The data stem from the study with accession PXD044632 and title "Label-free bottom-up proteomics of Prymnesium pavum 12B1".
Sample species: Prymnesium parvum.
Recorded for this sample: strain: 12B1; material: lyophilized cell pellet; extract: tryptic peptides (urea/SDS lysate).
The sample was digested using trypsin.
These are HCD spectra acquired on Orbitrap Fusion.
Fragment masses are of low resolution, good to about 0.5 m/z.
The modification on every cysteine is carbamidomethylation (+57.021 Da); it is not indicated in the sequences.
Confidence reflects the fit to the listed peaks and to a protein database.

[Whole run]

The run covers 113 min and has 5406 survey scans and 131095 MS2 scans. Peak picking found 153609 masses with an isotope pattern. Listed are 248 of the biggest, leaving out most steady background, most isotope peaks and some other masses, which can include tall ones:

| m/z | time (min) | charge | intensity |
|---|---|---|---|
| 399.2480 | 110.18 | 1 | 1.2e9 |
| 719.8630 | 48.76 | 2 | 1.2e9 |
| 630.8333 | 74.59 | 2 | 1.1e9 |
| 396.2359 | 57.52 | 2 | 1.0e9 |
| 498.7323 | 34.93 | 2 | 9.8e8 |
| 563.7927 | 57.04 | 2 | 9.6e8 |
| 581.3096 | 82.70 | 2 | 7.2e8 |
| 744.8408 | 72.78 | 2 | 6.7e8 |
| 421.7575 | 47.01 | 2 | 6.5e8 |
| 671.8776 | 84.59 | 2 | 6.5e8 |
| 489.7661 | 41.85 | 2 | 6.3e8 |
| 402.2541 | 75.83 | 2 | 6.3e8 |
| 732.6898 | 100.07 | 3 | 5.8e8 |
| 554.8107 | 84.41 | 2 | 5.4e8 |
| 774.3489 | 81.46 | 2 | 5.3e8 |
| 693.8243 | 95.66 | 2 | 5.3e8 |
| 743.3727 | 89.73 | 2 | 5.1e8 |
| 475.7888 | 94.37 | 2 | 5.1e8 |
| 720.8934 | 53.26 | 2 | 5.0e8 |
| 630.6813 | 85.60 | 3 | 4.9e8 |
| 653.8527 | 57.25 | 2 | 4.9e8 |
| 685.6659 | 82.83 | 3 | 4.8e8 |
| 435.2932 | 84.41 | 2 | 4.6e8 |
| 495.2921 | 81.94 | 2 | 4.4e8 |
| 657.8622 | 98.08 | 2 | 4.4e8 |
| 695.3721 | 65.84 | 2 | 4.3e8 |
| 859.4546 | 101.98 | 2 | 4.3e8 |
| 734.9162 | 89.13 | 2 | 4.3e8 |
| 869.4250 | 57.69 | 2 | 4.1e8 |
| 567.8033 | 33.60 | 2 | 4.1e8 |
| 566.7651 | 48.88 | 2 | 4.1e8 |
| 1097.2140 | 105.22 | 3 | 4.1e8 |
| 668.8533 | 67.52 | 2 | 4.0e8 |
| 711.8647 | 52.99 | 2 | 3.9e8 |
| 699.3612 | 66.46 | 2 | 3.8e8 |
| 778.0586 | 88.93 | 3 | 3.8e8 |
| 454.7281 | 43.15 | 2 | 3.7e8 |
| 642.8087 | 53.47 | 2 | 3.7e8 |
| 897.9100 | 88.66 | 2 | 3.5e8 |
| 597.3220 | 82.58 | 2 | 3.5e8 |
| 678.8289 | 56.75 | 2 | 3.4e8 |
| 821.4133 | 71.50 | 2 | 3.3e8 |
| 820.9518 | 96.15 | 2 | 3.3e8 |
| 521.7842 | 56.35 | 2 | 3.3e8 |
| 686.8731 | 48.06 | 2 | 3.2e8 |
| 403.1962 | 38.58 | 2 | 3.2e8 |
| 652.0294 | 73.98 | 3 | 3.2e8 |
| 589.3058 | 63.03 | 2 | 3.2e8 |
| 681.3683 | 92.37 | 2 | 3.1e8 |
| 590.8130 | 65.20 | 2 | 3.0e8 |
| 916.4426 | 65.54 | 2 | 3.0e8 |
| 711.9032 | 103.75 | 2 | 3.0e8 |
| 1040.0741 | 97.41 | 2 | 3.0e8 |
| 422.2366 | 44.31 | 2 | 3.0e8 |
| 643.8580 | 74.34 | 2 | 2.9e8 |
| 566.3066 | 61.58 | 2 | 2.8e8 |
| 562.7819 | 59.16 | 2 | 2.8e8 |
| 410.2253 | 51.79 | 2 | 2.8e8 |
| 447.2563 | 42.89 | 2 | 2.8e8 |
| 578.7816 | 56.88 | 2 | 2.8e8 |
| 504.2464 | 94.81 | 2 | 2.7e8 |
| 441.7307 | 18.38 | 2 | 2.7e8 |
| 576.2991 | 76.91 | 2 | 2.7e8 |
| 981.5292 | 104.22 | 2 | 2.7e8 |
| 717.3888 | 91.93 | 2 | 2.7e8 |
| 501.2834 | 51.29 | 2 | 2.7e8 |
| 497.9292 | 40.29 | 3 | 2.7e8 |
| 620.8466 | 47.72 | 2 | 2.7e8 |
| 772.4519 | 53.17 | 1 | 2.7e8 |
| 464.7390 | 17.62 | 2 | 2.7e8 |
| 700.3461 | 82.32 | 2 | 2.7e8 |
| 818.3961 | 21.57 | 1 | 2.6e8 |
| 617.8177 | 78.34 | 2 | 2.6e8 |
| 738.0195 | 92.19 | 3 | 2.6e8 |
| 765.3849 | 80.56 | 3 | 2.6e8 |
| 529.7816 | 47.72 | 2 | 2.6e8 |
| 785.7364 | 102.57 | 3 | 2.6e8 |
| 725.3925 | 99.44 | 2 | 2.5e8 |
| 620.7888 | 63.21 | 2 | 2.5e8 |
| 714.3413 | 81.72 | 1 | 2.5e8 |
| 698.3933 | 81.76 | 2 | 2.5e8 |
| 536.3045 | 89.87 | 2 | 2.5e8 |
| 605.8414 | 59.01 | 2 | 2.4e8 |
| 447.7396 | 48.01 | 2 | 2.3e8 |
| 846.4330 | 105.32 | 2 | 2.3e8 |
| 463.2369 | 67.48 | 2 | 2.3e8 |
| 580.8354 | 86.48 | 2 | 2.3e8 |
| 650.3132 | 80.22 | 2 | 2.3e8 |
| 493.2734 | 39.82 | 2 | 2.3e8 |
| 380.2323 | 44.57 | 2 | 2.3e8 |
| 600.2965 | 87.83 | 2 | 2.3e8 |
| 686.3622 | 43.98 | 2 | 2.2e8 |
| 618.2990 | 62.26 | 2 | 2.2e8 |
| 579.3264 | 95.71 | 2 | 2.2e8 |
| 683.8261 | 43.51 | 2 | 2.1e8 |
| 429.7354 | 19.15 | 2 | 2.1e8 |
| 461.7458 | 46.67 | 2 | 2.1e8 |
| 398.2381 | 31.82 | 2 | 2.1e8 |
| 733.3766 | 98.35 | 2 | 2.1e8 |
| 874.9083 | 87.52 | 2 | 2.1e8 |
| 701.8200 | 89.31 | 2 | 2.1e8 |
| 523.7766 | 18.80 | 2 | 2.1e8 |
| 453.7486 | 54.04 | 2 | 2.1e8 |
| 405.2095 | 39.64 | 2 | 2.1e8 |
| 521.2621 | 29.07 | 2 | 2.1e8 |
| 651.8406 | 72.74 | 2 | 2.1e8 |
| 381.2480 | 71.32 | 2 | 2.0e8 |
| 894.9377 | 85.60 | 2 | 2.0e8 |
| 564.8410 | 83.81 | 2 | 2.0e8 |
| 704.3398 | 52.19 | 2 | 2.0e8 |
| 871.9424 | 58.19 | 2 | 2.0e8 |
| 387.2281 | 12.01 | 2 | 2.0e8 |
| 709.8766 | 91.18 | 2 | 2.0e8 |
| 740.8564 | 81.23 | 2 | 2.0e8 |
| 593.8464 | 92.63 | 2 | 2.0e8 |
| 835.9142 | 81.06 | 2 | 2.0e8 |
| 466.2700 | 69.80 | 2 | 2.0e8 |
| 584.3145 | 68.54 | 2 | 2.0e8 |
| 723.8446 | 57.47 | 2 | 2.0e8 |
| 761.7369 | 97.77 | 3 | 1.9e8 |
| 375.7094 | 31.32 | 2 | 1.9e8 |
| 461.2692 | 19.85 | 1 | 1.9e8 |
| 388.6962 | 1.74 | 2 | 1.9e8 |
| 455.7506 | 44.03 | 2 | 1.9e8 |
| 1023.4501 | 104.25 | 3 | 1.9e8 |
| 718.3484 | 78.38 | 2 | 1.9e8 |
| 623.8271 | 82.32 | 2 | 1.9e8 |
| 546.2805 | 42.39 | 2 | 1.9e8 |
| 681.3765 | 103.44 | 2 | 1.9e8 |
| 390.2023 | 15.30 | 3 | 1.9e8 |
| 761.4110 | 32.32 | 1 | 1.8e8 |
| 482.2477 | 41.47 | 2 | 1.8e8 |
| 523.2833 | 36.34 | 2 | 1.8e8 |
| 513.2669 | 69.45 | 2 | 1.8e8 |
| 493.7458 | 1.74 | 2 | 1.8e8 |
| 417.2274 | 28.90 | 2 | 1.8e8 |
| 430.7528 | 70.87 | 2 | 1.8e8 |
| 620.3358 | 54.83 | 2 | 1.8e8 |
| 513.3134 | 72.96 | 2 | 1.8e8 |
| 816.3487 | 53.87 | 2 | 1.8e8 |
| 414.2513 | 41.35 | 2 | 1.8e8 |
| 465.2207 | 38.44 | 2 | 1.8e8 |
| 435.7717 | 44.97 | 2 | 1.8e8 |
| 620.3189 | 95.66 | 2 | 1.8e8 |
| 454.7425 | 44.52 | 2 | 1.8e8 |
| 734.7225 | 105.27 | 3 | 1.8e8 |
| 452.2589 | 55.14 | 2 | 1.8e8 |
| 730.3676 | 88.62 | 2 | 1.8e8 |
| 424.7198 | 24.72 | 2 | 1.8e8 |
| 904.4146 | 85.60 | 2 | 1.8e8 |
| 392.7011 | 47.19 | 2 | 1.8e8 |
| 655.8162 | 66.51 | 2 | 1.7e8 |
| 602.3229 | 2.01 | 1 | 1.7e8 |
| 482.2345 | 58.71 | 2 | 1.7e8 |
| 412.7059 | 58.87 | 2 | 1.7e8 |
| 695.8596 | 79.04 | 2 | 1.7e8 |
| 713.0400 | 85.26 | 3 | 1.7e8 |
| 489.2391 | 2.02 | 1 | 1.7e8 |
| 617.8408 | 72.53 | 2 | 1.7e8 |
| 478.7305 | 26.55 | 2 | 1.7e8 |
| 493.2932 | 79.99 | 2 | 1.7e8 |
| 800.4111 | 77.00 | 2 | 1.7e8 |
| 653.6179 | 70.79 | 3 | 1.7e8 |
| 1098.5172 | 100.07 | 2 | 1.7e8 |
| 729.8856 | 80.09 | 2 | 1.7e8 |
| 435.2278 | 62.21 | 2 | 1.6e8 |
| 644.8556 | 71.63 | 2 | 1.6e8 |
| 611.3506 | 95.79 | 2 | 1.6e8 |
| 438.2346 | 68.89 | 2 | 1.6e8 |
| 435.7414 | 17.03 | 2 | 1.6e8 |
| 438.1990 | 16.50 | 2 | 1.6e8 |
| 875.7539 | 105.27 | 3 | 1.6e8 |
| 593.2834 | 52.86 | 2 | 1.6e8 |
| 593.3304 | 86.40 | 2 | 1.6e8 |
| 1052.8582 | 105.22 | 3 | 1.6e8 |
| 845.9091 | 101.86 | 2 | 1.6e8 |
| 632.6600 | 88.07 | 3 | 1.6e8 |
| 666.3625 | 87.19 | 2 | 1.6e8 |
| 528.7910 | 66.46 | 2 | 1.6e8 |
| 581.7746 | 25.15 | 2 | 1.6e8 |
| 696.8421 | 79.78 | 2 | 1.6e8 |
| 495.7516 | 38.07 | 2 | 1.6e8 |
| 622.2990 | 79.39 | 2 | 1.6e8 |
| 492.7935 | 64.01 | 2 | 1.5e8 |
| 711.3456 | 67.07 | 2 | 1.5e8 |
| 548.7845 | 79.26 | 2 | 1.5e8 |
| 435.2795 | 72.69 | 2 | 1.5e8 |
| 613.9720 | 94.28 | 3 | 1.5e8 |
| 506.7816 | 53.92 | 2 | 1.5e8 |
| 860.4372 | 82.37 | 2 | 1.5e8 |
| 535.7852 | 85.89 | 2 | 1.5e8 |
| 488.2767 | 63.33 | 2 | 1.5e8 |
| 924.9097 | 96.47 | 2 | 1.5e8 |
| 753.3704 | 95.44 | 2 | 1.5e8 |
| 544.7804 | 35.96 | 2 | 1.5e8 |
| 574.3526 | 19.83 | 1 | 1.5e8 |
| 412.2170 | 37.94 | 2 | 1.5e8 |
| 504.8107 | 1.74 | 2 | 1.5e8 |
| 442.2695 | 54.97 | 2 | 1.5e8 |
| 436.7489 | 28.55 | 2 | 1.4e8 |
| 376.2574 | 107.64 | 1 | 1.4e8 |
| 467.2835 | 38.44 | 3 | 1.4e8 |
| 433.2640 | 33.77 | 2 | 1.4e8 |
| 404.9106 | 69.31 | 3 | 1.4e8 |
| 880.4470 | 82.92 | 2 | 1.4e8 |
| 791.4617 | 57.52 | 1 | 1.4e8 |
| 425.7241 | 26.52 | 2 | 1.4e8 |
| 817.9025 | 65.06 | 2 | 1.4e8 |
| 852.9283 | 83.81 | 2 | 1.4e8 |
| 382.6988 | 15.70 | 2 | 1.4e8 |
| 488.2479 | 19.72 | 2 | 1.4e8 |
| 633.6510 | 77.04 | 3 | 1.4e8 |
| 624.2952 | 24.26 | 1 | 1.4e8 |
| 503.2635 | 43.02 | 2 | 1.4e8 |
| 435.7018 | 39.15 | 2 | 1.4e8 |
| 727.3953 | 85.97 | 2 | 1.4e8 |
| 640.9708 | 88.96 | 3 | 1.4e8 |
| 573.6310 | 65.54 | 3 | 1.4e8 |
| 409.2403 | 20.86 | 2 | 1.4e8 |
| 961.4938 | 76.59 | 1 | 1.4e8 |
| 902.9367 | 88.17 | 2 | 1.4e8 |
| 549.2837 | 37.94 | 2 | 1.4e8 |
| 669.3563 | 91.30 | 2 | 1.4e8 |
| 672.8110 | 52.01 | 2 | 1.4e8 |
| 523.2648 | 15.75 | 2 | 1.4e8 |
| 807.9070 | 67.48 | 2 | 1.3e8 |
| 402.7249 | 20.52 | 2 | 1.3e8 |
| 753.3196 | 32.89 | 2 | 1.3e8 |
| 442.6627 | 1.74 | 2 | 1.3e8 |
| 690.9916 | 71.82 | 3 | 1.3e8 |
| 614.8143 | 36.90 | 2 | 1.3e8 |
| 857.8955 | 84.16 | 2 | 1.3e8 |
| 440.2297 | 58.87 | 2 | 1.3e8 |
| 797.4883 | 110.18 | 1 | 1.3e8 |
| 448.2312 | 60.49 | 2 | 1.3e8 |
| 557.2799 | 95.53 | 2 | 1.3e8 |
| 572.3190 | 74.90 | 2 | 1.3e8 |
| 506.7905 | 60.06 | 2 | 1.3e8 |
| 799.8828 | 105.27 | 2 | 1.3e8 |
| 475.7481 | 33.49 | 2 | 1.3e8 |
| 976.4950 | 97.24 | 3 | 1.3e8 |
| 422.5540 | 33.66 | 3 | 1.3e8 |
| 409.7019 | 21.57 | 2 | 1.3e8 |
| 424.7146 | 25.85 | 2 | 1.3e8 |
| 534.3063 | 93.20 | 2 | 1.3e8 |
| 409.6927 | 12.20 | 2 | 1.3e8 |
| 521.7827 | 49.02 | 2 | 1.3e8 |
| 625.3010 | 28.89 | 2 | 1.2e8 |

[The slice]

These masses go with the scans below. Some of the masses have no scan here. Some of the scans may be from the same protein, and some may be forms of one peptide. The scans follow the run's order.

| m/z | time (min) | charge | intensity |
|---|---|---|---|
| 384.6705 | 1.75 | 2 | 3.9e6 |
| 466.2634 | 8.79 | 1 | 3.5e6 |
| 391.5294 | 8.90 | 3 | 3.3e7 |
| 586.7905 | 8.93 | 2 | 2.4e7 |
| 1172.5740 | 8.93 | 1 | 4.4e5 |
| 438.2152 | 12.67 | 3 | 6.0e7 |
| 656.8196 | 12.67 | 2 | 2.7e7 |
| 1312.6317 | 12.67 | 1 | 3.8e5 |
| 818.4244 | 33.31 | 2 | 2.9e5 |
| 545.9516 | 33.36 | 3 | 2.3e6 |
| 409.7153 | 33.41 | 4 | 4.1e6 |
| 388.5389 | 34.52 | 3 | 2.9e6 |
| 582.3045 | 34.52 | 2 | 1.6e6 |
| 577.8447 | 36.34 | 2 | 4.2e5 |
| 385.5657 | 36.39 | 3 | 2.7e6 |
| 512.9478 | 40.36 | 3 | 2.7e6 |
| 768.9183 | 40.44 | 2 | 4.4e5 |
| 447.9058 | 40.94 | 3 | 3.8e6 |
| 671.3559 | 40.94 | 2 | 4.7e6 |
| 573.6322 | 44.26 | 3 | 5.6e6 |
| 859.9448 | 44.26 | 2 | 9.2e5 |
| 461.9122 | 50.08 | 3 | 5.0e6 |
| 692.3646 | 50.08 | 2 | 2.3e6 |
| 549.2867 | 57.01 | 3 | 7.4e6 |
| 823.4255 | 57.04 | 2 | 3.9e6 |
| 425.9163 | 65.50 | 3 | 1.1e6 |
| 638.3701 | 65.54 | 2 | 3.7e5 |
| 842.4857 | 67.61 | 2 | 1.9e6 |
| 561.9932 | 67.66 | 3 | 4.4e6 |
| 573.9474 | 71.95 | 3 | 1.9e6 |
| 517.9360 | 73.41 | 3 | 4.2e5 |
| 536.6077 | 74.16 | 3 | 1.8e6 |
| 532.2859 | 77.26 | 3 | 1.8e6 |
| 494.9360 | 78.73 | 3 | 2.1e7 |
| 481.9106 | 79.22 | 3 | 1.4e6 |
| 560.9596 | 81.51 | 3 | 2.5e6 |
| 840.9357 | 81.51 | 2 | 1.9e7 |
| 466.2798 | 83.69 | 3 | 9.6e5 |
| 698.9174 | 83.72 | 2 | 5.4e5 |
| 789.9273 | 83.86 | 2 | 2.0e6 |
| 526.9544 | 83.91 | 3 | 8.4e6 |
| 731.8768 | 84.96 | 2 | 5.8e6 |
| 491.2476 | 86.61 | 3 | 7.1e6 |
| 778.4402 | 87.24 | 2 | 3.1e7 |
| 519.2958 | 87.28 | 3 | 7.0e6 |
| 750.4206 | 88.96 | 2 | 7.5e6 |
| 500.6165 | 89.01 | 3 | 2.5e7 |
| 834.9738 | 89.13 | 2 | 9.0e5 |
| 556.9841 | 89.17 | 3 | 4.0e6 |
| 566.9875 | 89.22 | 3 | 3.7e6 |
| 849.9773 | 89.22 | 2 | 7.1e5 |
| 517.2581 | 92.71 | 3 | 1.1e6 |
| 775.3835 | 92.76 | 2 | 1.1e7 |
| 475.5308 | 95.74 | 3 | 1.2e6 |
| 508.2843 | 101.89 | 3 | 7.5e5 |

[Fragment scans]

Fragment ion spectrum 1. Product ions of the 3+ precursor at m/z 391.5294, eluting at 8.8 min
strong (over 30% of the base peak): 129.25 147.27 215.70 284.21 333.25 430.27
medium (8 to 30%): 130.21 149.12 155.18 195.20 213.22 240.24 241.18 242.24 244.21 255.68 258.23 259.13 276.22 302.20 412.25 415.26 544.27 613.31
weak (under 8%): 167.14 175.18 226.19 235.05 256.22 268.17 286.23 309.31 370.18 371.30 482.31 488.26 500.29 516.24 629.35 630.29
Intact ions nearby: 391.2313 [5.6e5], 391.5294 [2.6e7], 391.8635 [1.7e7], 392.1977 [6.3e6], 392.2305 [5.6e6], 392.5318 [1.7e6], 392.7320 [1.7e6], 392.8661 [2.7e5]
Sequence: IKEEENPGEK (0.99)
Protein: PS II complex 12 kDa extrinsic protein (AB1Y20_004426, A0AB34IW75)
Peak identities:
y1-H2O+ 129.25
y1+ 147.27
y3++ 167.14
y4++ 215.70
y2-H2O+ 258.23
y2+ 276.22
y3+ 333.25
b3+ 371.30
y4+ 430.27
b4-H2O+ 482.31
b4+ 500.29
y5+ 544.27
b5+ 629.35

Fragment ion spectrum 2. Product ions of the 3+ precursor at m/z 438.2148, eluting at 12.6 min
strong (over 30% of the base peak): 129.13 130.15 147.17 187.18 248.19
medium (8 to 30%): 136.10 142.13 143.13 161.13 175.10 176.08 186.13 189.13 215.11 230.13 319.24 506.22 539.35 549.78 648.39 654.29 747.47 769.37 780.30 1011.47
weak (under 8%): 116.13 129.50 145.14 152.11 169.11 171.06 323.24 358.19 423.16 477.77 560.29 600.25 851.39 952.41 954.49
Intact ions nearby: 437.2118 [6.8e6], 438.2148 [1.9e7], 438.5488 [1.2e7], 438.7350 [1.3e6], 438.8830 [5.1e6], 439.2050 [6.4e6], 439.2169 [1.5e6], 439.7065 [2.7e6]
Sequence: ITSGGKDDGYATK (0.99)
Protein: PS II complex 12 kDa extrinsic protein (AB1Y20_004426, A0AB34IW75)
Peak identities:
y1-H2O+ 129.13
immonium Y 136.10
y1+ 147.17
a2+ 187.18
b2+ 215.11
y2-H2O+ 230.13
y2+ 248.19
y3+ 319.24
y9++ 477.77
y10++ 506.22
y5+ 539.35
y11++ 549.78
y12++ 600.25
y6+ 654.29
y7+ 769.37
y9+ 954.49
y10+ 1011.47

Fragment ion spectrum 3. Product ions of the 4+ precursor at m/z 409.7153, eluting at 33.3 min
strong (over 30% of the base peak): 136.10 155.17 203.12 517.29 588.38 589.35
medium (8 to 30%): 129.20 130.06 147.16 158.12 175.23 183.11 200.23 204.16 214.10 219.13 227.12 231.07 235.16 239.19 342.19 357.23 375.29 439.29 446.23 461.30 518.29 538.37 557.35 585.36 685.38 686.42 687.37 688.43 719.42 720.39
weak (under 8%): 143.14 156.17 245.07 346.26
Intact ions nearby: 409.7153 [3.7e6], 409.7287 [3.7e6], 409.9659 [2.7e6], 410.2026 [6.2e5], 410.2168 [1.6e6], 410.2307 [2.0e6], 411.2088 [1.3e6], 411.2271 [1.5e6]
Sequence: FVRPGQYTPEDAKK (0.90)
Protein: Uncharacterized protein (AB1Y20_005443, A0AB34J4A7)
Peak identities:
immonium Y 136.10
y1+ 147.16
a2+ 219.13
y3+ 346.26
a3+ 375.29
y4+ 461.30
b5+ 557.35
b10++ 588.38
b6+ 685.38
b6+ iso1 686.42
y6+ 687.37

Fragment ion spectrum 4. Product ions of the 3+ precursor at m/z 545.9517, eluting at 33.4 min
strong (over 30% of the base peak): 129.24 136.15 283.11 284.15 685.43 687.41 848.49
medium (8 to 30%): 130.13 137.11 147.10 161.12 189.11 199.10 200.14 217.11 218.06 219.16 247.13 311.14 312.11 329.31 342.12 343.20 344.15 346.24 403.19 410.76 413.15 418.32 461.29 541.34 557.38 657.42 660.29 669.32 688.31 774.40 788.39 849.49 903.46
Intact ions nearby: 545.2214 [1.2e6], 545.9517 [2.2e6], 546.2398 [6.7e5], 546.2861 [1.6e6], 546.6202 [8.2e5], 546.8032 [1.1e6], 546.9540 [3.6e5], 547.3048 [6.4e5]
The same neutral mass as scan 3, at another charge and at about the same time. Recurring here: scan 3's b5+, b6+, y1+, y3+, y4+ and y6+.
Sequence: FVRPGQYTPEDAKK (0.99)
Protein: Uncharacterized protein (AB1Y20_005443, A0AB34J4A7)
Peak identities:
immonium Y 136.15
y1+ 147.10
a2+ 219.16
b2+ 247.13
y3+ 346.24
b3+ 403.19
y4+ 461.29
b5+ 557.38
a6+ 657.42
b6+ 685.43
y6+ 687.41
y6+ iso1 688.31
y7+ 788.39
b7+ 848.49
b7+ iso1 849.49

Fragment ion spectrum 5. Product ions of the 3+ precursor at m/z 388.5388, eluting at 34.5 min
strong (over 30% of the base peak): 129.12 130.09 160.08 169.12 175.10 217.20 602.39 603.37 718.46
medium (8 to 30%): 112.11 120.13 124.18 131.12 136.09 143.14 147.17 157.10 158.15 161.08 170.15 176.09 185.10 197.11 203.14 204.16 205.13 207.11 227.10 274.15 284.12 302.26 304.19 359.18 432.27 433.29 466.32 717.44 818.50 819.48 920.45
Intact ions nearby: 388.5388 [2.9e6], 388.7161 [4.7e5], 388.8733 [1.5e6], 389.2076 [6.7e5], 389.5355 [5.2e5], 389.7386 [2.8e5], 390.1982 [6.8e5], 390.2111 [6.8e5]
Sequence: LMTTDGLKER (0.99)
Protein: Sugar phosphate transporter domain-containing protein (AB1Y20_005503, A0AB34J6Q9)
Peak identities:
y1-H2O+ 157.10
y1+ 175.10
a2+ 217.20
b2-H2O+ 227.10
y2+ 304.19
y6++ 359.18
y3+ 432.27
y5+ 602.39
y6+ 717.44
y7+ 818.50

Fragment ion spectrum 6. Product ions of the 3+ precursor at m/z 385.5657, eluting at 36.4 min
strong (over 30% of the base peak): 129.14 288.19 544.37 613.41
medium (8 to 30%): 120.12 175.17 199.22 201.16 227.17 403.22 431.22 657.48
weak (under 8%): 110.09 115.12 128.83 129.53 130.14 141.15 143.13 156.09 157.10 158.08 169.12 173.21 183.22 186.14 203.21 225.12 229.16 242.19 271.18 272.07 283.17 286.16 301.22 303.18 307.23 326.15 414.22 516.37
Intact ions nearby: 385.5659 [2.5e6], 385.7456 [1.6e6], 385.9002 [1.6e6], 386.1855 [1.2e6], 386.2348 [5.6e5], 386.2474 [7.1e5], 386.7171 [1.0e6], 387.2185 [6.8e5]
Sequence: GKDLKPLDLR (0.99)
Protein: 60S ribosomal protein L35 (AB1Y20_022697, A0AB34JJK4)
Peak identities:
y1-H2O+ 157.10
b2-NH3+ 169.12
y1+ 175.17
b2+ 186.14
y2-NH3+ 271.18
b3-H2O+ 283.17
y2+ 288.19
b3+ 301.22
y5++ 307.23
y3+ 403.22
b4+ 414.22
y4+ 516.37
y5+ 613.41

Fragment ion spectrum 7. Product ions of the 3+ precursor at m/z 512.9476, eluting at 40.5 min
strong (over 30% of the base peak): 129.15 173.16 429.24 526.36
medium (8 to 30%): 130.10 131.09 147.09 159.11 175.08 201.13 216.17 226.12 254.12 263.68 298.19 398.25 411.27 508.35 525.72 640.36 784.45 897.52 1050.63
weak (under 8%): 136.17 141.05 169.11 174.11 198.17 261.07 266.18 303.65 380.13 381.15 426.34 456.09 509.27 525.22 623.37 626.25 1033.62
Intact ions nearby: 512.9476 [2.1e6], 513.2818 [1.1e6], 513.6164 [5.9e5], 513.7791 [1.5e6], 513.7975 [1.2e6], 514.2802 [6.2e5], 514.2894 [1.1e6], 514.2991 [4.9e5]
Sequence: ASLSKPAELNPPANK (0.99)
Protein: Nucleoside-diphosphate kinase (AB1Y20_009877, A0AB34K7T1)
Peak identities:
y1-H2O+ 129.15
a2+ or y2++ 131.09
b2-H2O+ 141.05
y1+ 147.09
b2+ 159.11
b3-H2O+ 254.12
y2+ 261.07
y5++ 263.68
y4-H2O+ 411.27
y4+ 429.24
y5-H2O+ 508.35
y10++ 525.72
y5+ 526.36
y6-NH3+ 623.37
y6+ 640.36
b8+ 784.45
b9+ 897.52
y10-NH3+ 1033.62
y10+ 1050.63

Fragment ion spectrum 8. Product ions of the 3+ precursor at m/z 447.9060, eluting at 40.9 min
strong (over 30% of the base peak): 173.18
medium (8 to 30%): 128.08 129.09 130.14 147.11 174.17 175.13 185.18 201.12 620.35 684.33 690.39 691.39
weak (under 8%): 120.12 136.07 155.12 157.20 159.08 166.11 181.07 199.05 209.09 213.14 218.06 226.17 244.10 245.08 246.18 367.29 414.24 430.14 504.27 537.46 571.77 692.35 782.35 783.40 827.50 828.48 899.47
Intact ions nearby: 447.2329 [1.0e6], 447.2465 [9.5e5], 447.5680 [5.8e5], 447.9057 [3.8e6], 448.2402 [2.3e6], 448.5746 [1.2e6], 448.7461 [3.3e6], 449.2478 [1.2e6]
Sequence: SISGVAHSVANTAK (0.90)
Protein: Sugar phosphate transporter domain-containing protein (AB1Y20_006755, A0AB34IYN1)
Peak identities:
y1-H2O+ 129.09
y1+ 147.11
a2+ 173.18
b2+ 201.12
y2+ 218.06
y8++ 414.24
y5+ 504.27
y7+ 690.39
y8+ 827.50

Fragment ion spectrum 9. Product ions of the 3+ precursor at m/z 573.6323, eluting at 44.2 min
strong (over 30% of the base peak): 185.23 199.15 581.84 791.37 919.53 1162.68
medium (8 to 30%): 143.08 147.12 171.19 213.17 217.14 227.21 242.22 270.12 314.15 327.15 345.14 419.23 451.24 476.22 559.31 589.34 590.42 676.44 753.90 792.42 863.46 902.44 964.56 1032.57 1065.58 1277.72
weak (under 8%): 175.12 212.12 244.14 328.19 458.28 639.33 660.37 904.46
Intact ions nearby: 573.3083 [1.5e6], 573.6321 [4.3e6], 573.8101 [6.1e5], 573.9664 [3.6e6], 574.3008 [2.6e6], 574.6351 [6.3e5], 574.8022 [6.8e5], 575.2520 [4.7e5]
Sequence: VLGATDPTTASDSSLRK (0.99)
Protein: Nucleoside-diphosphate kinase (AB1Y20_009877, A0AB34K7T1)
Peak identities:
y1+ 147.12
b4++ 171.19
a2+ 185.23
b2+ 213.17
a3+ 242.22
b3+ 270.12
y11++ 581.84
y5+ 590.42
y12++ 639.33
y15++ 753.90
y7+ 792.42
y8+ 863.46
y9+ 964.56
y10+ 1065.58
y11+ 1162.68
y12+ 1277.72

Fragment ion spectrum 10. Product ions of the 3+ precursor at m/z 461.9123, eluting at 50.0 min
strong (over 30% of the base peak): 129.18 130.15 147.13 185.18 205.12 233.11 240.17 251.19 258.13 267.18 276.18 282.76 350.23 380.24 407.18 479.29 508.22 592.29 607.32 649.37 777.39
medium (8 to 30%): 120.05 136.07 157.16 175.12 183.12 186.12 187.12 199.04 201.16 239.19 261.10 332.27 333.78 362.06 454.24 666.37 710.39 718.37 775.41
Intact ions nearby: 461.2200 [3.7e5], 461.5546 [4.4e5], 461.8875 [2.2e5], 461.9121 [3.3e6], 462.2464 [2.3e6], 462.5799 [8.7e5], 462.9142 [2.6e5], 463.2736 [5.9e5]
Sequence: VLHEIGQVTMEK (0.99)
Protein: Protochlorophyllide reductase (AB1Y20_007409, A0AB34IXR2)
Peak identities:
y1-H2O+ 129.18
y1+ 147.13
a2+ 185.18
b4++ 240.17
y2+ 276.18
b3-H2O+ 332.27
b3+ 350.23
y3+ 407.18
b4+ 479.29
y4+ 508.22
b5+ 592.29
y5+ 607.32
b6+ 649.37
y6-NH3+ 718.37
y7-NH3+ 775.41
b7+ 777.39

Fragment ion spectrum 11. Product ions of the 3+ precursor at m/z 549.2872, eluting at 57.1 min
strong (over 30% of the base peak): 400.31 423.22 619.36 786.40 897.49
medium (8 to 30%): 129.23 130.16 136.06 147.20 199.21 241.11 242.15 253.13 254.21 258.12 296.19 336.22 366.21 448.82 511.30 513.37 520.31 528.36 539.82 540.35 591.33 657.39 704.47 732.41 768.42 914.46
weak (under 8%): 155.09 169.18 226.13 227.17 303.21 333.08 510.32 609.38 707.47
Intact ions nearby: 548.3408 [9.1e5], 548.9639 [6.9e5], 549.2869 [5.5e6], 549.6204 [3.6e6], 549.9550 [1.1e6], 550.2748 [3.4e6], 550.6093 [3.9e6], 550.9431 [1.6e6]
Sequence: DHLGPVLQEEQPGVK (0.99)
Protein: Glucosylceramidase (AB1Y20_005708, A0AB34J2U4)
Peak identities:
y1-H2O+ 129.23
y1-NH3+ 130.16
y1+ 147.20
b2+ 253.13
y3+ 303.21
b3+ 366.21
y4+ 400.31
b4+ 423.22
y8-H2O++ 448.82
y5-H2O+ 510.32
y5-NH3+ or y14+++ 511.30
b5+ 520.31
y5+ 528.36
a6+ 591.33
b6+ 619.36
y6+ 657.39
b7+ 732.41
y7-H2O+ 768.42
y7+ 786.40
y8-NH3+ 897.49
y8+ 914.46

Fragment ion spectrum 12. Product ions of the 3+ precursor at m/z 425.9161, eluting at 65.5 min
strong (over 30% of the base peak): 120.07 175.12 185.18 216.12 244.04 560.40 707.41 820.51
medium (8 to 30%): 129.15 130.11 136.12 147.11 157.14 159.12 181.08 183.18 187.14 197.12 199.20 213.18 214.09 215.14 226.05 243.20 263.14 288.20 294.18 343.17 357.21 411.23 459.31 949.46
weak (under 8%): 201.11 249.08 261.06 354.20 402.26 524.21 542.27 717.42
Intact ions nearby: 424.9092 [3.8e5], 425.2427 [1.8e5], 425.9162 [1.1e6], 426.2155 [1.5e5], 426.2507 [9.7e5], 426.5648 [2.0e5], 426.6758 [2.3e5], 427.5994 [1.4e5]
Sequence: LVNELFTGVKR (0.99)
Protein: ABC transporter domain-containing protein (AB1Y20_007503, A0AB34IXV1)
Peak identities:
immonium F 120.07
y1-H2O+ 157.14
y1+ 175.12
a2+ 185.18
b2+ 213.18
y6++ 354.20
y3+ 402.26
y7++ 411.23
y4+ 459.31
y5+ 560.40
y6+ 707.41
y7+ 820.51
y8+ 949.46

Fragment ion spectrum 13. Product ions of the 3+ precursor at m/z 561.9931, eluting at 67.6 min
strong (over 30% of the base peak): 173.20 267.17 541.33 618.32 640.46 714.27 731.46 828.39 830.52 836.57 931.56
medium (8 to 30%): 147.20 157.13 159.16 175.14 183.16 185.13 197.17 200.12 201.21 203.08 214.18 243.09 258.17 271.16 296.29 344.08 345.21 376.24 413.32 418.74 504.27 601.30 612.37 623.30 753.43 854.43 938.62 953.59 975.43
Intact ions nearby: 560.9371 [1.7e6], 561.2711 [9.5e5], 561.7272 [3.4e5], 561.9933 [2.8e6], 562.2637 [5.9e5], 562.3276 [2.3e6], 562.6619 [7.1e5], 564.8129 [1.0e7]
Sequence: KNVAQVLTVINQTQK (0.99)
Protein: 60S ribosomal protein L35 (AB1Y20_022697, A0AB34JJK4)
Peak identities:
y1+ 147.20
b2+ 243.09
y2-NH3+ 258.17
b5++ 271.16
y3+ 376.24
b4+ 413.32
b8-H2O++ 418.74
y4+ 504.27
b5+ 541.33
y5-NH3+ 601.30
a6+ 612.37
y5+ 618.32
b6-NH3+ 623.30
b6+ 640.46
y6+ 731.46
b7+ 753.43
y7+ 830.52
b8-H2O+ 836.57
b8+ 854.43
y8+ 931.56
b9+ 953.59

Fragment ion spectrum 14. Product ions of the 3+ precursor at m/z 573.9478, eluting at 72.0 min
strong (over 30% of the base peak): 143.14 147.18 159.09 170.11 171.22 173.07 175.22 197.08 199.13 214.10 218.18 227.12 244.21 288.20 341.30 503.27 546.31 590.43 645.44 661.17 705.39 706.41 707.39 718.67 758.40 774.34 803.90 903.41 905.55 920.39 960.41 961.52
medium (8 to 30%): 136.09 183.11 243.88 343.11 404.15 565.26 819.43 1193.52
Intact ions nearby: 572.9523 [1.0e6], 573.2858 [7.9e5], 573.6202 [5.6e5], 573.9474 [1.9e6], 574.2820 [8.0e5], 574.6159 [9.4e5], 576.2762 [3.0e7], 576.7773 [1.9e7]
Sequence: LGIDGATMDKQWGEAK (0.99)
Protein: Nucleoside-diphosphate kinase (AB1Y20_009877, A0AB34K7T1)
Peak identities:
a2+ 143.14
y1+ 147.18
immonium W 159.09
b2+ 171.22
y2+ 218.18
y4+ 404.15
y5+ 590.43
y15++ 803.90
y10+ 1193.52

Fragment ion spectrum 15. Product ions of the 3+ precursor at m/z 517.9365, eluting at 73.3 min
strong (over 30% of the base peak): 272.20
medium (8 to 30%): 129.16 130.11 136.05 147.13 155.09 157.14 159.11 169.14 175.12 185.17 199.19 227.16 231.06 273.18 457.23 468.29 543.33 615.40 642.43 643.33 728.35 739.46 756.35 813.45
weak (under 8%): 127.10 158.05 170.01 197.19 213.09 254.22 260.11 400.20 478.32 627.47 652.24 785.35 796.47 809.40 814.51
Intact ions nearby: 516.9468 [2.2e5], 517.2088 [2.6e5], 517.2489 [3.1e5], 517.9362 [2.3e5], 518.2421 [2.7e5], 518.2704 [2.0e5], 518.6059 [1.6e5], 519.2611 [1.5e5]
Sequence: RQDGWLGPVGVDPR (0.99)
Protein: Xaa-Pro aminopeptidase (AB1Y20_007857, A0AB34IUY1)
Peak identities:
a1+ 129.16
y1-H2O+ 157.14
immonium W 159.11
y1+ 175.12
y2-H2O+ 254.22
y2+ 272.20
b3+ 400.20
b4+ 457.23
y4-H2O+ 468.29
y5+ 543.33
y6+ 642.43
b5+ 643.33
y7+ 739.46
b6+ 756.35
y8+ 796.47
b7+ 813.45
b7+ iso1 814.51

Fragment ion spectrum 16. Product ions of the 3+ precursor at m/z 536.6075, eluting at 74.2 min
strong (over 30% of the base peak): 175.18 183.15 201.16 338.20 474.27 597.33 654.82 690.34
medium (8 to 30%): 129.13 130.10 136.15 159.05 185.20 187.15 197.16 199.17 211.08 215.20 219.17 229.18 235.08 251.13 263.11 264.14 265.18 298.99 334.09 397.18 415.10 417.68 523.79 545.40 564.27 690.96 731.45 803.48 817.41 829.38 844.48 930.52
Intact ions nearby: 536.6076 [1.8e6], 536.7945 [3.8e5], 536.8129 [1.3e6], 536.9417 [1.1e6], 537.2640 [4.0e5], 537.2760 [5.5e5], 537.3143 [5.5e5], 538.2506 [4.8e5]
Sequence: EVADFVLNRPEYR (0.99)
Protein: 3-isopropylmalate dehydratase (AB1Y20_018241, A0AB34JRF4)
Peak identities:
immonium Y 136.15
y1+ 175.18
a2+ 201.16
b2-H2O+ 211.08
b2+ 229.18
y2+ 338.20
b4-H2O+ 397.18
b4+ 415.10
y6++ 417.68
y7++ 474.27
y8++ 523.79
y4+ 564.27
y9++ 597.33
y10++ 654.82
y11++ 690.34

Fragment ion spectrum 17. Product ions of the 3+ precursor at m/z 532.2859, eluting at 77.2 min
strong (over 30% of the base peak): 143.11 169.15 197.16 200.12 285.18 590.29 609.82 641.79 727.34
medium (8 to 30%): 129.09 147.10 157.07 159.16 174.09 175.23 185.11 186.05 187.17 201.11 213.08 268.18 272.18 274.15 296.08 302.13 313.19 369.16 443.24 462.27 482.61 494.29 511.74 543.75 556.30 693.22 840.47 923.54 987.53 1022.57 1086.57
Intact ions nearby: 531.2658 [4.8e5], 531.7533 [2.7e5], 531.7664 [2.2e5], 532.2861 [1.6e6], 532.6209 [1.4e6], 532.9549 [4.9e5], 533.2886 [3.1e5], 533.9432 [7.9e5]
Sequence: AAGIPVVM(+15.99)LHPGFNR (0.99)
Protein: Protochlorophyllide reductase (AB1Y20_007409, A0AB34IXR2)
Peak identities:
b2+ 143.11
y1-H2O+ or b4++ 157.07
y1+ 175.23
b3+ 200.12
y2-NH3+ 272.18
a4+ 285.18
b4+ 313.19
y8++ or b10-H2O++ 494.29
y9++ 543.75
y5+ 590.29
y11++ 641.79
y6+ 727.34
y7+ 840.47
y8+ 987.53
y9+ 1086.57

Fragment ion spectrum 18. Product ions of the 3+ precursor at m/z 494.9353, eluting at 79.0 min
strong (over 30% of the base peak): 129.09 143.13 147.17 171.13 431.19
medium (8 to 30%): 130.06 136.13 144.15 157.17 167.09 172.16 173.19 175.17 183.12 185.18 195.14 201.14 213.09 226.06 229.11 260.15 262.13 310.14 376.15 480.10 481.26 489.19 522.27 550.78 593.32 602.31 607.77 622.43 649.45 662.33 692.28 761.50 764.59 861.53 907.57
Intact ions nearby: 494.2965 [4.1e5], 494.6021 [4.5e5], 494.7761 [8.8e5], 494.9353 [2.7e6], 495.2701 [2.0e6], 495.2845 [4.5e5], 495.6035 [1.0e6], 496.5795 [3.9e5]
Sequence: AVVLGHDVVLSMDK (0.99)
Protein: ABC transporter domain-containing protein (AB1Y20_007503, A0AB34IXV1)
Peak identities:
y1-H2O+ 129.09
a2+ 143.13
y1+ 147.17
b2+ 171.13
y2+ 262.13
y3-NH3+ 376.15
y4+ 480.10
parent-H2O+++ 489.19
y9++ 522.27
y10++ 550.78
y5+ 593.32
b12-H2O++ 602.31
y11++ 607.77
y6+ or b7+ 692.28

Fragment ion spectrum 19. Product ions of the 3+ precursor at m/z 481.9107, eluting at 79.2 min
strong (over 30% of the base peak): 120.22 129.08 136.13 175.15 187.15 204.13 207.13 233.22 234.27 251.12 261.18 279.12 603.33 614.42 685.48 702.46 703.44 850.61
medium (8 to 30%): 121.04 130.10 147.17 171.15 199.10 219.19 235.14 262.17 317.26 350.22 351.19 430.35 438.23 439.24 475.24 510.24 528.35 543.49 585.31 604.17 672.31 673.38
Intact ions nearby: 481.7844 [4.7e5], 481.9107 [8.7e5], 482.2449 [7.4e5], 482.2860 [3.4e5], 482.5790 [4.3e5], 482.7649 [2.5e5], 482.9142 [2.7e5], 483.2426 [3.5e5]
Sequence: NSKPTPFSFSFGK (0.99)
Protein: Uncharacterized protein (AB1Y20_015074, A0AB34K0B6)
Peak identities:
immonium F 120.22
y1-H2O+ 129.08
y1+ 147.17
y2+ 204.13
y3+ 351.19
b8++ 430.35
y4+ 438.23
b5-H2O+ 510.24
b5+ 528.35
y5+ 585.31
y6+ 672.31

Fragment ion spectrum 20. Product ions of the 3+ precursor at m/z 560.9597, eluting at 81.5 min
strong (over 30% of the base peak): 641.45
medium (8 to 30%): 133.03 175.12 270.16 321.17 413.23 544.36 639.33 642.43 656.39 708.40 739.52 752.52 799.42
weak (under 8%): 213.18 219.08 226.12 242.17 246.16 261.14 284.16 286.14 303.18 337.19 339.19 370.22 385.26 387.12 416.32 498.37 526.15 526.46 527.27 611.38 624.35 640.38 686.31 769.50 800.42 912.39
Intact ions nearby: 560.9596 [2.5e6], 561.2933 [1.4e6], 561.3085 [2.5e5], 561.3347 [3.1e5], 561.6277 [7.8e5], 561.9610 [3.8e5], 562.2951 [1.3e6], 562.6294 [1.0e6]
Sequence: LPGEELCLQPQIQR (0.99)
Protein: Glucosylceramidase (AB1Y20_005708, A0AB34J2U4)
Peak identities:
y1+ 175.12
y2-NH3+ 286.14
y2+ 303.18
y5++ 321.17
y6++ 385.26
y3+ 416.32
b5+ 526.15
y4+ 544.36
a6+ 611.38
b6+ 639.33
b6+ iso1 640.38
y5+ 641.45
y5+ iso1 642.43
y6-NH3+ 752.52
y6+ 769.50
b7+ 799.42
b7+ iso1 800.42
b8+ 912.39

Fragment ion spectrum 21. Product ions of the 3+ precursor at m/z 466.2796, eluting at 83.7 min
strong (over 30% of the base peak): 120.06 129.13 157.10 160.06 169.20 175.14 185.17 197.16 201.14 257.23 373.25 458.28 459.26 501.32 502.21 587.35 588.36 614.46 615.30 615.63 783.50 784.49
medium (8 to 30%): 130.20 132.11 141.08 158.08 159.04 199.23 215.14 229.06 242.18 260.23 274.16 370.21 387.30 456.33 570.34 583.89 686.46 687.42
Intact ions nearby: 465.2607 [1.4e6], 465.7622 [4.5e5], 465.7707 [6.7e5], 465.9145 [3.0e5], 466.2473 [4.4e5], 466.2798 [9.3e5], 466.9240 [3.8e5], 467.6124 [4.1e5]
Sequence: KLQMLPVEAIVR (0.99)
Protein: phosphoribosylaminoimidazolesuccinocarboxamide synthase (AB1Y20_008033, A0AB34ITM0)
Peak identities:
y1-H2O+ 157.10
y1+ 175.14
b2+ 242.18
y2+ 274.16
b3+ 370.21
y3+ 387.30
y4+ 458.28
b4+ 501.32
y5-NH3+ 570.34
y5+ 587.35
b5+ 614.46
y6+ 686.46
y7+ 783.50

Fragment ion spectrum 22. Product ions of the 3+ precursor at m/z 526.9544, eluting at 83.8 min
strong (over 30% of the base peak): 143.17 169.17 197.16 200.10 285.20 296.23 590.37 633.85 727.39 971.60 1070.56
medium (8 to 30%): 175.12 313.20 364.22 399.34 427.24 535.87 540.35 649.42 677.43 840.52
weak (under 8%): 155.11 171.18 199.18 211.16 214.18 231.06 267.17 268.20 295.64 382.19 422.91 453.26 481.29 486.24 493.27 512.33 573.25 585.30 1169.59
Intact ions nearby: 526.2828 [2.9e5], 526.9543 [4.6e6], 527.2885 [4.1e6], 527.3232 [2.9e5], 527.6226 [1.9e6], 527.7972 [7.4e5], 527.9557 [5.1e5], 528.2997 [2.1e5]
Compared with scan 17, the neutral mass is about 15.99 Da lighter. Recurring here: that scan's b2+, b3+, b4+, y1+, y5+, y6+ and y7+. Shifted by that mass, divided by the ion's charge: that scan's y8+ to 971.60, y9+ to 1070.56, y9++ to 535.87, y11++ to 633.85.
Sequence: AAGIPVVMLHPGFNR (0.99)
Protein: Protochlorophyllide reductase (AB1Y20_007409, A0AB34IXR2)
Peak identities:
b2+ 143.17
y1+ 175.12
b3+ 200.10
b4+ 313.20
y6++ 364.22
a5+ 382.19
y11+++ 422.91
b9++ 427.24
a6+ 481.29
y4+ 493.27
y9++ 535.87
y5-NH3+ 573.25
y10++ 585.30
y5+ 590.37
y11++ 633.85
y6+ 727.39
y7+ 840.52
y8+ 971.60
y9+ 1070.56
y10+ 1169.59

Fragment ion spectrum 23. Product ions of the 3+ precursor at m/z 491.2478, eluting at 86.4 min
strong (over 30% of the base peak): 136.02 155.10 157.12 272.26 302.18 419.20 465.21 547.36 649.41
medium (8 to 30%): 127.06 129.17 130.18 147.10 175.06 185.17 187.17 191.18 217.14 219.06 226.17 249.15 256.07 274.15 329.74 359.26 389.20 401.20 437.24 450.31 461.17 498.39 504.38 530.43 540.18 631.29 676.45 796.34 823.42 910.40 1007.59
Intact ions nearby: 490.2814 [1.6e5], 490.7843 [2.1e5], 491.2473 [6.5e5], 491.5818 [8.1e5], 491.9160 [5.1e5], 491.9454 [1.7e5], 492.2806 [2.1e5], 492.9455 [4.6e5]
Sequence: PGFYPSFEPFRK (0.90)
Peak identities:
a2+ 127.06
y1-H2O+ 129.17
immonium Y 136.02
y1+ 147.10
b2+ 155.10
a3+ or y4++ 274.15
b3+ 302.18
a4+ 437.24
y3+ 450.31
b4+ 465.21
y8++ 504.38
y4-NH3+ 530.43
y4+ 547.36
b6-H2O+ 631.29
b6+ 649.41
y5+ 676.45
b7+ 796.34
y6+ 823.42
y7+ 910.40
y8+ 1007.59

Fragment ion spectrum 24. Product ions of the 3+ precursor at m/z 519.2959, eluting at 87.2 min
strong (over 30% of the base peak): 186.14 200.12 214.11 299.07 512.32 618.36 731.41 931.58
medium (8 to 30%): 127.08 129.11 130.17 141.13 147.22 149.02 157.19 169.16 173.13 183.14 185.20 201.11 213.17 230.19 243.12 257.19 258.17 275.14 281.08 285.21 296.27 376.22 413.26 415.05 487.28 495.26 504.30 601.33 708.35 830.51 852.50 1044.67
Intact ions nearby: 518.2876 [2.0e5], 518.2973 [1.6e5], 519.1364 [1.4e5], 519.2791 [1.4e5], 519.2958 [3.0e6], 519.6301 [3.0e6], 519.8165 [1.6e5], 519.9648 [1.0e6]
Compared with scan 13, this peptide measures about 128.09 Da lighter. The peaks in common include scan 13's y1+, y3+, y4+, y5+, y6+, y7+ and y8+. Moved by the same mass: that scan's b4+ to 285.21 (b3+ here), b5+ to 413.26 (b4+ here), b6+ to 512.32 (b5+ here).
Sequence: NVAQVLTVINQTQK (0.99)
Protein: 60S ribosomal protein L35 (AB1Y20_022697, A0AB34JJK4)
Peak identities:
y1-H2O+ 129.11
y1+ 147.22
a2+ 186.14
b2+ 214.11
a3+ or y2-H2O+ 257.19
y2-NH3+ 258.17
y2+ 275.14
b3+ 285.21
y3+ 376.22
b4+ 413.26
y4-NH3+ 487.28
b5-NH3+ 495.26
y4+ 504.30
b5+ 512.32
y5-NH3+ 601.33
y5+ 618.36
y6+ 731.41
y7+ 830.51
y8+ 931.58
y9+ 1044.67

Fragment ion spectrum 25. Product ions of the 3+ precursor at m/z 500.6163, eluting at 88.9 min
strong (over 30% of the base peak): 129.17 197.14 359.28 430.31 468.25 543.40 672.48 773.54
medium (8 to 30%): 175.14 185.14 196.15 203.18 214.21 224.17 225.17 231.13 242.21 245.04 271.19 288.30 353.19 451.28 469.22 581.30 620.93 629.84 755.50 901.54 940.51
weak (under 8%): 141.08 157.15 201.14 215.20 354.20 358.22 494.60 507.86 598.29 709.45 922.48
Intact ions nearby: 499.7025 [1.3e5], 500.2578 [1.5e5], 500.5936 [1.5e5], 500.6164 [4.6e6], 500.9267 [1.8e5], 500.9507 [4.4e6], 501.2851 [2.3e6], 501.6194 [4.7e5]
Sequence: QLEDLKTELAALR (0.99)
Protein: 60S ribosomal protein L35 (AB1Y20_022697, A0AB34JJK4)
Peak identities:
y1-H2O+ 157.15
y1+ 175.14
a2+ 214.21
b2-H2O+ 224.17
b2+ 242.21
y2-NH3+ 271.19
y2+ 288.30
b3-H2O+ 353.19
y3+ 359.28
y4+ 430.31
y8++ 451.28
b4-H2O+ 468.25
parent-H2O+++ 494.60
y9++ 507.86
y5+ 543.40
b5-H2O+ 581.30
y11-H2O++ 620.93
y11++ 629.84
y6+ 672.48
b6-H2O+ 709.45
y7-H2O+ 755.50
y7+ 773.54
y8+ 901.54
b8-NH3+ 940.51

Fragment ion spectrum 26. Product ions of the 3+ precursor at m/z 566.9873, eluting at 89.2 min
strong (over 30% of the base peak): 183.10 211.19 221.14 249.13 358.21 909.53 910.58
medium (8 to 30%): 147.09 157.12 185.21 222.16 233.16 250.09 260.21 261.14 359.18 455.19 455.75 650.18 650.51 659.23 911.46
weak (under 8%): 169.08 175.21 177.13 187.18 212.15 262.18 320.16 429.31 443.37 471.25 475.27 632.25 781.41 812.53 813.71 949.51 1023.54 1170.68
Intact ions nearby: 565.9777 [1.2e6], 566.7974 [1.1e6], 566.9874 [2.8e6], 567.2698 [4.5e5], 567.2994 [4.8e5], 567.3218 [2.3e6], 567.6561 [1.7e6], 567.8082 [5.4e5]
Sequence: TFAPIFIPPSRPDLK (0.99)
Protein: Uncharacterized protein (AB1Y20_015074, A0AB34K0B6)
Peak identities:
y1+ 147.09
a2+ 221.14
b2+ 249.13
y2+ 260.21
b3+ 320.16
y6++ or y3-NH3+ 358.21
y8++ 455.75
y7+ 812.53
y7+ iso1 813.71
y8+ 909.53

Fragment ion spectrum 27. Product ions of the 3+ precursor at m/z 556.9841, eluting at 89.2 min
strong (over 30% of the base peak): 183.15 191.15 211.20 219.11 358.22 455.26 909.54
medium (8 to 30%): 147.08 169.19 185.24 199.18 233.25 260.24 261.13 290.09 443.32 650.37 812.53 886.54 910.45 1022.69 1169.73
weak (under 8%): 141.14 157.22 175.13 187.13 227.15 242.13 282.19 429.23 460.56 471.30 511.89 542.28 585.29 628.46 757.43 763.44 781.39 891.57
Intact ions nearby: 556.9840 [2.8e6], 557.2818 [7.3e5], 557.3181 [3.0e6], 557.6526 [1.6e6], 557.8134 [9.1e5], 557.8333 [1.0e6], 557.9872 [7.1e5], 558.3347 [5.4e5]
Sequence: AFAPIFIPPSRPDLK (0.99)
Protein: Uncharacterized protein (AB1Y20_015074, A0AB34K0B6)
Peak identities:
y1+ 147.08
a2+ 191.15
b2+ 219.11
y2-H2O+ 242.13
y2+ 260.24
b3+ 290.09
y6++ or y3-NH3+ 358.22
b8++ 429.23
y8++ 455.26
y9++ 511.89
y10++ 585.29
y5+ 628.46
y7+ 812.53
y8-H2O+ 891.57
y8+ 909.54
y8+ iso1 910.45
y9+ 1022.69
y10+ 1169.73

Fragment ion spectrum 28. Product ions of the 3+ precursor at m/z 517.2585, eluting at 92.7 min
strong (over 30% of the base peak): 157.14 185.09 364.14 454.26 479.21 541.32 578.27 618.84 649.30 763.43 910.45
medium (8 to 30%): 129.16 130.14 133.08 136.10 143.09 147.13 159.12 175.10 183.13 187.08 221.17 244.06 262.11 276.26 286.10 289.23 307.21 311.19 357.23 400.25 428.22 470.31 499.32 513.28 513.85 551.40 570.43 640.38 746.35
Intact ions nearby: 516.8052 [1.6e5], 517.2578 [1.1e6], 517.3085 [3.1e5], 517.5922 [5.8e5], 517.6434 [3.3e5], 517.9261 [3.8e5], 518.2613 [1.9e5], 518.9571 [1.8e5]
Sequence: ALADGLVFNAVDGCK (0.99)
Protein: Nucleoside-diphosphate kinase (AB1Y20_009877, A0AB34K7T1)
Peak identities:
y1-H2O+ 129.16
y1-NH3+ 130.14
y1+ 147.13
a2+ 157.14
b2+ 185.09
y2-H2O+ 289.23
y2+ 307.21
y3+ 364.14
a5+ 400.25
b5+ 428.22
y4+ 479.21
a6+ 513.28
b6+ 541.32
y5+ 578.27
b7+ 640.38
y6+ 649.30
y7-NH3+ 746.35
y7+ 763.43
y8+ 910.45

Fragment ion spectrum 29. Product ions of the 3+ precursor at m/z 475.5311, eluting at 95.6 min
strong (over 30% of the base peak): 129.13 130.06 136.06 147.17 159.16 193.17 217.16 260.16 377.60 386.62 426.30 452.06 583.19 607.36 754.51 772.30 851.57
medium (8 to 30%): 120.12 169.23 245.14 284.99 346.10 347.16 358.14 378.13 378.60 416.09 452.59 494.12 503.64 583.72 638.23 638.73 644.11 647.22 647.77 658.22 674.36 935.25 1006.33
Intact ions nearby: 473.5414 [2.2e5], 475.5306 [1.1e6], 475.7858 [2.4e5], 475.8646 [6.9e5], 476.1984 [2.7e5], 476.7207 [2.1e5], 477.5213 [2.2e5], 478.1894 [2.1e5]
Sequence: no confident match

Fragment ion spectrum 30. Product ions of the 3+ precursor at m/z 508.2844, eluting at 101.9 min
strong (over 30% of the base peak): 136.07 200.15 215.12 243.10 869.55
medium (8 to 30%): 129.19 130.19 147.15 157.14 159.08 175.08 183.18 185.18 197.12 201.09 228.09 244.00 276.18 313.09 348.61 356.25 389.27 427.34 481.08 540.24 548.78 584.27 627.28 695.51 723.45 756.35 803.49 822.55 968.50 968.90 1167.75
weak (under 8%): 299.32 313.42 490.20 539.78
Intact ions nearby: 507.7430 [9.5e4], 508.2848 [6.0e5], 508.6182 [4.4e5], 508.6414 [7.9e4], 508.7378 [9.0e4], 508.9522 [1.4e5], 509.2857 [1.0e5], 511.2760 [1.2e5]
Sequence: LEIAQVLEHTLEK (0.99)
Protein: Letm1 RBD domain-containing protein (AB1Y20_011314, A0AB34IQ68)
Peak identities:
y1-H2O+ 129.19
y1+ 147.15
a2+ 215.12
b2+ 243.10
y2+ 276.18
b3+ 356.25
y3+ 389.27
b4+ 427.34
y4+ 490.20
y9-H2O++ 539.78
y9++ 548.78
y10++ 584.27
y5+ 627.28
y6+ 756.35
y7+ 869.55
y8+ 968.50
y10+ 1167.75

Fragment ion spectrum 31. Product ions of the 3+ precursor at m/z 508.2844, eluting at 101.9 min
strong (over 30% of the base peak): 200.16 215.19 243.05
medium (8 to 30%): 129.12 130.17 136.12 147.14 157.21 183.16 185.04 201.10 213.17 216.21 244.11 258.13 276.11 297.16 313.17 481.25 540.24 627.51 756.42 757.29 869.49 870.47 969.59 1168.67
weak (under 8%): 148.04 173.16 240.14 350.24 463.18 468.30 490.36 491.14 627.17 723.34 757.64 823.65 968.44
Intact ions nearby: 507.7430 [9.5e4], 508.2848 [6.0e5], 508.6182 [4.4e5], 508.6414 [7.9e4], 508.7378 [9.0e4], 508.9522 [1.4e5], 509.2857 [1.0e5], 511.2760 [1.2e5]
The same precursor as scan 30 and at about the same time. The peaks in common include scan 30's b2+, y1+, y2+, y4+, y5+, y6+, y7+ and y8+.
Sequence: LEIAQVLEHTLEK (0.99)
Protein: Letm1 RBD domain-containing protein (AB1Y20_011314, A0AB34IQ68)
Peak identities:
y1-H2O+ 129.12
y1+ 147.14
a2+ 215.19
b2+ 243.05
y2-H2O+ 258.13
y2+ 276.11
y4+ 490.36
y5+ 627.51
y6+ 756.42
y7+ 869.49
y8+ 968.44

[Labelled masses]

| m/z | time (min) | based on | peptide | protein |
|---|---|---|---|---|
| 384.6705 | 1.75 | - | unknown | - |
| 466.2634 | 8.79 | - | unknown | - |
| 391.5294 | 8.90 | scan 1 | IKEEENPGEK | PS II complex 12 kDa extrinsic protein (A0AB34IW75) |
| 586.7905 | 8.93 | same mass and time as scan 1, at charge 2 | IKEEENPGEK | PS II complex 12 kDa extrinsic protein (A0AB34IW75) |
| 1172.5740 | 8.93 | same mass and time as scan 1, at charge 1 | IKEEENPGEK | PS II complex 12 kDa extrinsic protein (A0AB34IW75) |
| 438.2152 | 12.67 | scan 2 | ITSGGKDDGYATK | PS II complex 12 kDa extrinsic protein (A0AB34IW75) |
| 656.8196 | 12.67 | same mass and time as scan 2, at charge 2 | ITSGGKDDGYATK | PS II complex 12 kDa extrinsic protein (A0AB34IW75) |
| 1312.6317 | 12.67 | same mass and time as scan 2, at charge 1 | ITSGGKDDGYATK | PS II complex 12 kDa extrinsic protein (A0AB34IW75) |
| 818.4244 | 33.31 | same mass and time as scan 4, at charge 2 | FVRPGQYTPEDAKK | Uncharacterized protein (A0AB34J4A7) |
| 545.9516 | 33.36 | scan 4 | FVRPGQYTPEDAKK | Uncharacterized protein (A0AB34J4A7) |
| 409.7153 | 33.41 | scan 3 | FVRPGQYTPEDAKK | Uncharacterized protein (A0AB34J4A7) |
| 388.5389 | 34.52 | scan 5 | LMTTDGLKER | Sugar phosphate transporter domain-containing protein (A0AB34J6Q9) |
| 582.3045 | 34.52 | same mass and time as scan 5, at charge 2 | LMTTDGLKER | Sugar phosphate transporter domain-containing protein (A0AB34J6Q9) |
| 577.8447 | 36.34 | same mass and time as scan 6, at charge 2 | GKDLKPLDLR | 60S ribosomal protein L35 (A0AB34JJK4) |
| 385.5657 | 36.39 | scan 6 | GKDLKPLDLR | 60S ribosomal protein L35 (A0AB34JJK4) |
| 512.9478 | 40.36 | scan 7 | ASLSKPAELNPPANK | Nucleoside-diphosphate kinase (A0AB34K7T1) |
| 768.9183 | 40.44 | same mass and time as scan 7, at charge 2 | ASLSKPAELNPPANK | Nucleoside-diphosphate kinase (A0AB34K7T1) |
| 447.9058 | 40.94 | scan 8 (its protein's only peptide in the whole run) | SISGVAHSVANTAK | Sugar phosphate transporter domain-containing protein (A0AB34IYN1) (rests on one peptide) |
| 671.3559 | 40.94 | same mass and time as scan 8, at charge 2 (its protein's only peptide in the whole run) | SISGVAHSVANTAK | Sugar phosphate transporter domain-containing protein (A0AB34IYN1) (rests on one peptide) |
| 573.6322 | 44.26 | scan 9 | VLGATDPTTASDSSLRK | Nucleoside-diphosphate kinase (A0AB34K7T1) |
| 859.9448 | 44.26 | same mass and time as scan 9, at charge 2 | VLGATDPTTASDSSLRK | Nucleoside-diphosphate kinase (A0AB34K7T1) |
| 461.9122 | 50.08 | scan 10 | VLHEIGQVTMEK | Protochlorophyllide reductase (A0AB34IXR2) |
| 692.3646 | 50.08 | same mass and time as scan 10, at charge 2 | VLHEIGQVTMEK | Protochlorophyllide reductase (A0AB34IXR2) |
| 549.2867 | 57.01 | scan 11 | DHLGPVLQEEQPGVK | Glucosylceramidase (A0AB34J2U4) |
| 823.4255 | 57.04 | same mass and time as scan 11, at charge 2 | DHLGPVLQEEQPGVK | Glucosylceramidase (A0AB34J2U4) |
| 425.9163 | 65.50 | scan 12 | LVNELFTGVKR | ABC transporter domain-containing protein (A0AB34IXV1) |
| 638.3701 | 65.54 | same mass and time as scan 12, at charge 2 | LVNELFTGVKR | ABC transporter domain-containing protein (A0AB34IXV1) |
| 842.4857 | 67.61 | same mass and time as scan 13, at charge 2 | KNVAQVLTVINQTQK | 60S ribosomal protein L35 (A0AB34JJK4) |
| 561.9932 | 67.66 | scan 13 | KNVAQVLTVINQTQK | 60S ribosomal protein L35 (A0AB34JJK4) |
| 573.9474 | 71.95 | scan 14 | LGIDGATMDKQWGEAK | Nucleoside-diphosphate kinase (A0AB34K7T1) |
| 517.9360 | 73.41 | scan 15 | RQDGWLGPVGVDPR | Xaa-Pro aminopeptidase (A0AB34IUY1) |
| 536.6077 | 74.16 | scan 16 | EVADFVLNRPEYR | 3-isopropylmalate dehydratase (A0AB34JRF4) |
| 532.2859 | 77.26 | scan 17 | AAGIPVVM(+15.99)LHPGFNR | Protochlorophyllide reductase (A0AB34IXR2) |
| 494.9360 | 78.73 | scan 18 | AVVLGHDVVLSMDK | ABC transporter domain-containing protein (A0AB34IXV1) |
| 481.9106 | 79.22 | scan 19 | NSKPTPFSFSFGK | Uncharacterized protein (A0AB34K0B6) |
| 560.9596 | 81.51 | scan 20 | LPGEELCLQPQIQR | Glucosylceramidase (A0AB34J2U4) |
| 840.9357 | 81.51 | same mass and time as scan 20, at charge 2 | LPGEELCLQPQIQR | Glucosylceramidase (A0AB34J2U4) |
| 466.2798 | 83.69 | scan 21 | KLQMLPVEAIVR | phosphoribosylaminoimidazolesuccinocarboxamide synthase (A0AB34ITM0) |
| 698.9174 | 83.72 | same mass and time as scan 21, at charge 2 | KLQMLPVEAIVR | phosphoribosylaminoimidazolesuccinocarboxamide synthase (A0AB34ITM0) |
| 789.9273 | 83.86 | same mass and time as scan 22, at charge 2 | AAGIPVVMLHPGFNR | Protochlorophyllide reductase (A0AB34IXR2) |
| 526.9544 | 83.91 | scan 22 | AAGIPVVMLHPGFNR | Protochlorophyllide reductase (A0AB34IXR2) |
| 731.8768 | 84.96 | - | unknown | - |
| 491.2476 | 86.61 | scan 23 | PGFYPSFEPFRK | - |
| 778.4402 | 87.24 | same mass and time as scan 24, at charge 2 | NVAQVLTVINQTQK | 60S ribosomal protein L35 (A0AB34JJK4) |
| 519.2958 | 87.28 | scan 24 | NVAQVLTVINQTQK | 60S ribosomal protein L35 (A0AB34JJK4) |
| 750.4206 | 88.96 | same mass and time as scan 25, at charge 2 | QLEDLKTELAALR | 60S ribosomal protein L35 (A0AB34JJK4) |
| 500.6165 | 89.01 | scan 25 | QLEDLKTELAALR | 60S ribosomal protein L35 (A0AB34JJK4) |
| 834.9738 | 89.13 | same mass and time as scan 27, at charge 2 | AFAPIFIPPSRPDLK | Uncharacterized protein (A0AB34K0B6) |
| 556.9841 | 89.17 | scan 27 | AFAPIFIPPSRPDLK | Uncharacterized protein (A0AB34K0B6) |
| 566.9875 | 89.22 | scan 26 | TFAPIFIPPSRPDLK | Uncharacterized protein (A0AB34K0B6) |
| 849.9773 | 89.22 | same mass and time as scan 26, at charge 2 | TFAPIFIPPSRPDLK | Uncharacterized protein (A0AB34K0B6) |
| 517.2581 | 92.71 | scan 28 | ALADGLVFNAVDGCK | Nucleoside-diphosphate kinase (A0AB34K7T1) |
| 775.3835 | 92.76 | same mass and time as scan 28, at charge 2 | ALADGLVFNAVDGCK | Nucleoside-diphosphate kinase (A0AB34K7T1) |
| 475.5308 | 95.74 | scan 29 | unknown | - |
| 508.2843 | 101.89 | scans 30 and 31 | LEIAQVLEHTLEK | Letm1 RBD domain-containing protein (A0AB34IQ68) |

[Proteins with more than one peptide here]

- Scans 1 and 2: 2 peptides of PS II complex 12 kDa extrinsic protein (AB1Y20_004426, A0AB34IW75). These scans cover residues 107-116 and 146-158 of its 180 residues.
- Scans 6, 13, 24 and 25: 4 peptides of 60S ribosomal protein L35 (AB1Y20_022697, A0AB34JJK4). These scans cover residues 19-31, 51-65 and 74-83 of its 122 residues.
- Scans 7, 9, 14 and 28: 4 peptides of Nucleoside-diphosphate kinase (AB1Y20_009877, A0AB34K7T1). These scans cover residues 87-103, 272-286, 301-315 and 317-332 of its 375 residues.
- Scans 10, 17 and 22: 2 peptides of Protochlorophyllide reductase (AB1Y20_007409, A0AB34IXR2). These scans cover residues 261-275 and 301-312 of its 327 residues.
- Scans 11 and 20: 2 peptides of Glucosylceramidase (AB1Y20_005708, A0AB34J2U4). These scans cover residues 254-268 and 590-603 of its 753 residues.
- Scans 12 and 18: 2 peptides of ABC transporter domain-containing protein (AB1Y20_007503, A0AB34IXV1). These scans cover residues 546-559 and 1586-1596 of its 1684 residues.
- Scans 19, 26 and 27: 3 peptides of Uncharacterized protein (AB1Y20_015074, A0AB34K0B6). These scans cover residues 246-260, 293-307 and 352-364 of its 385 residues.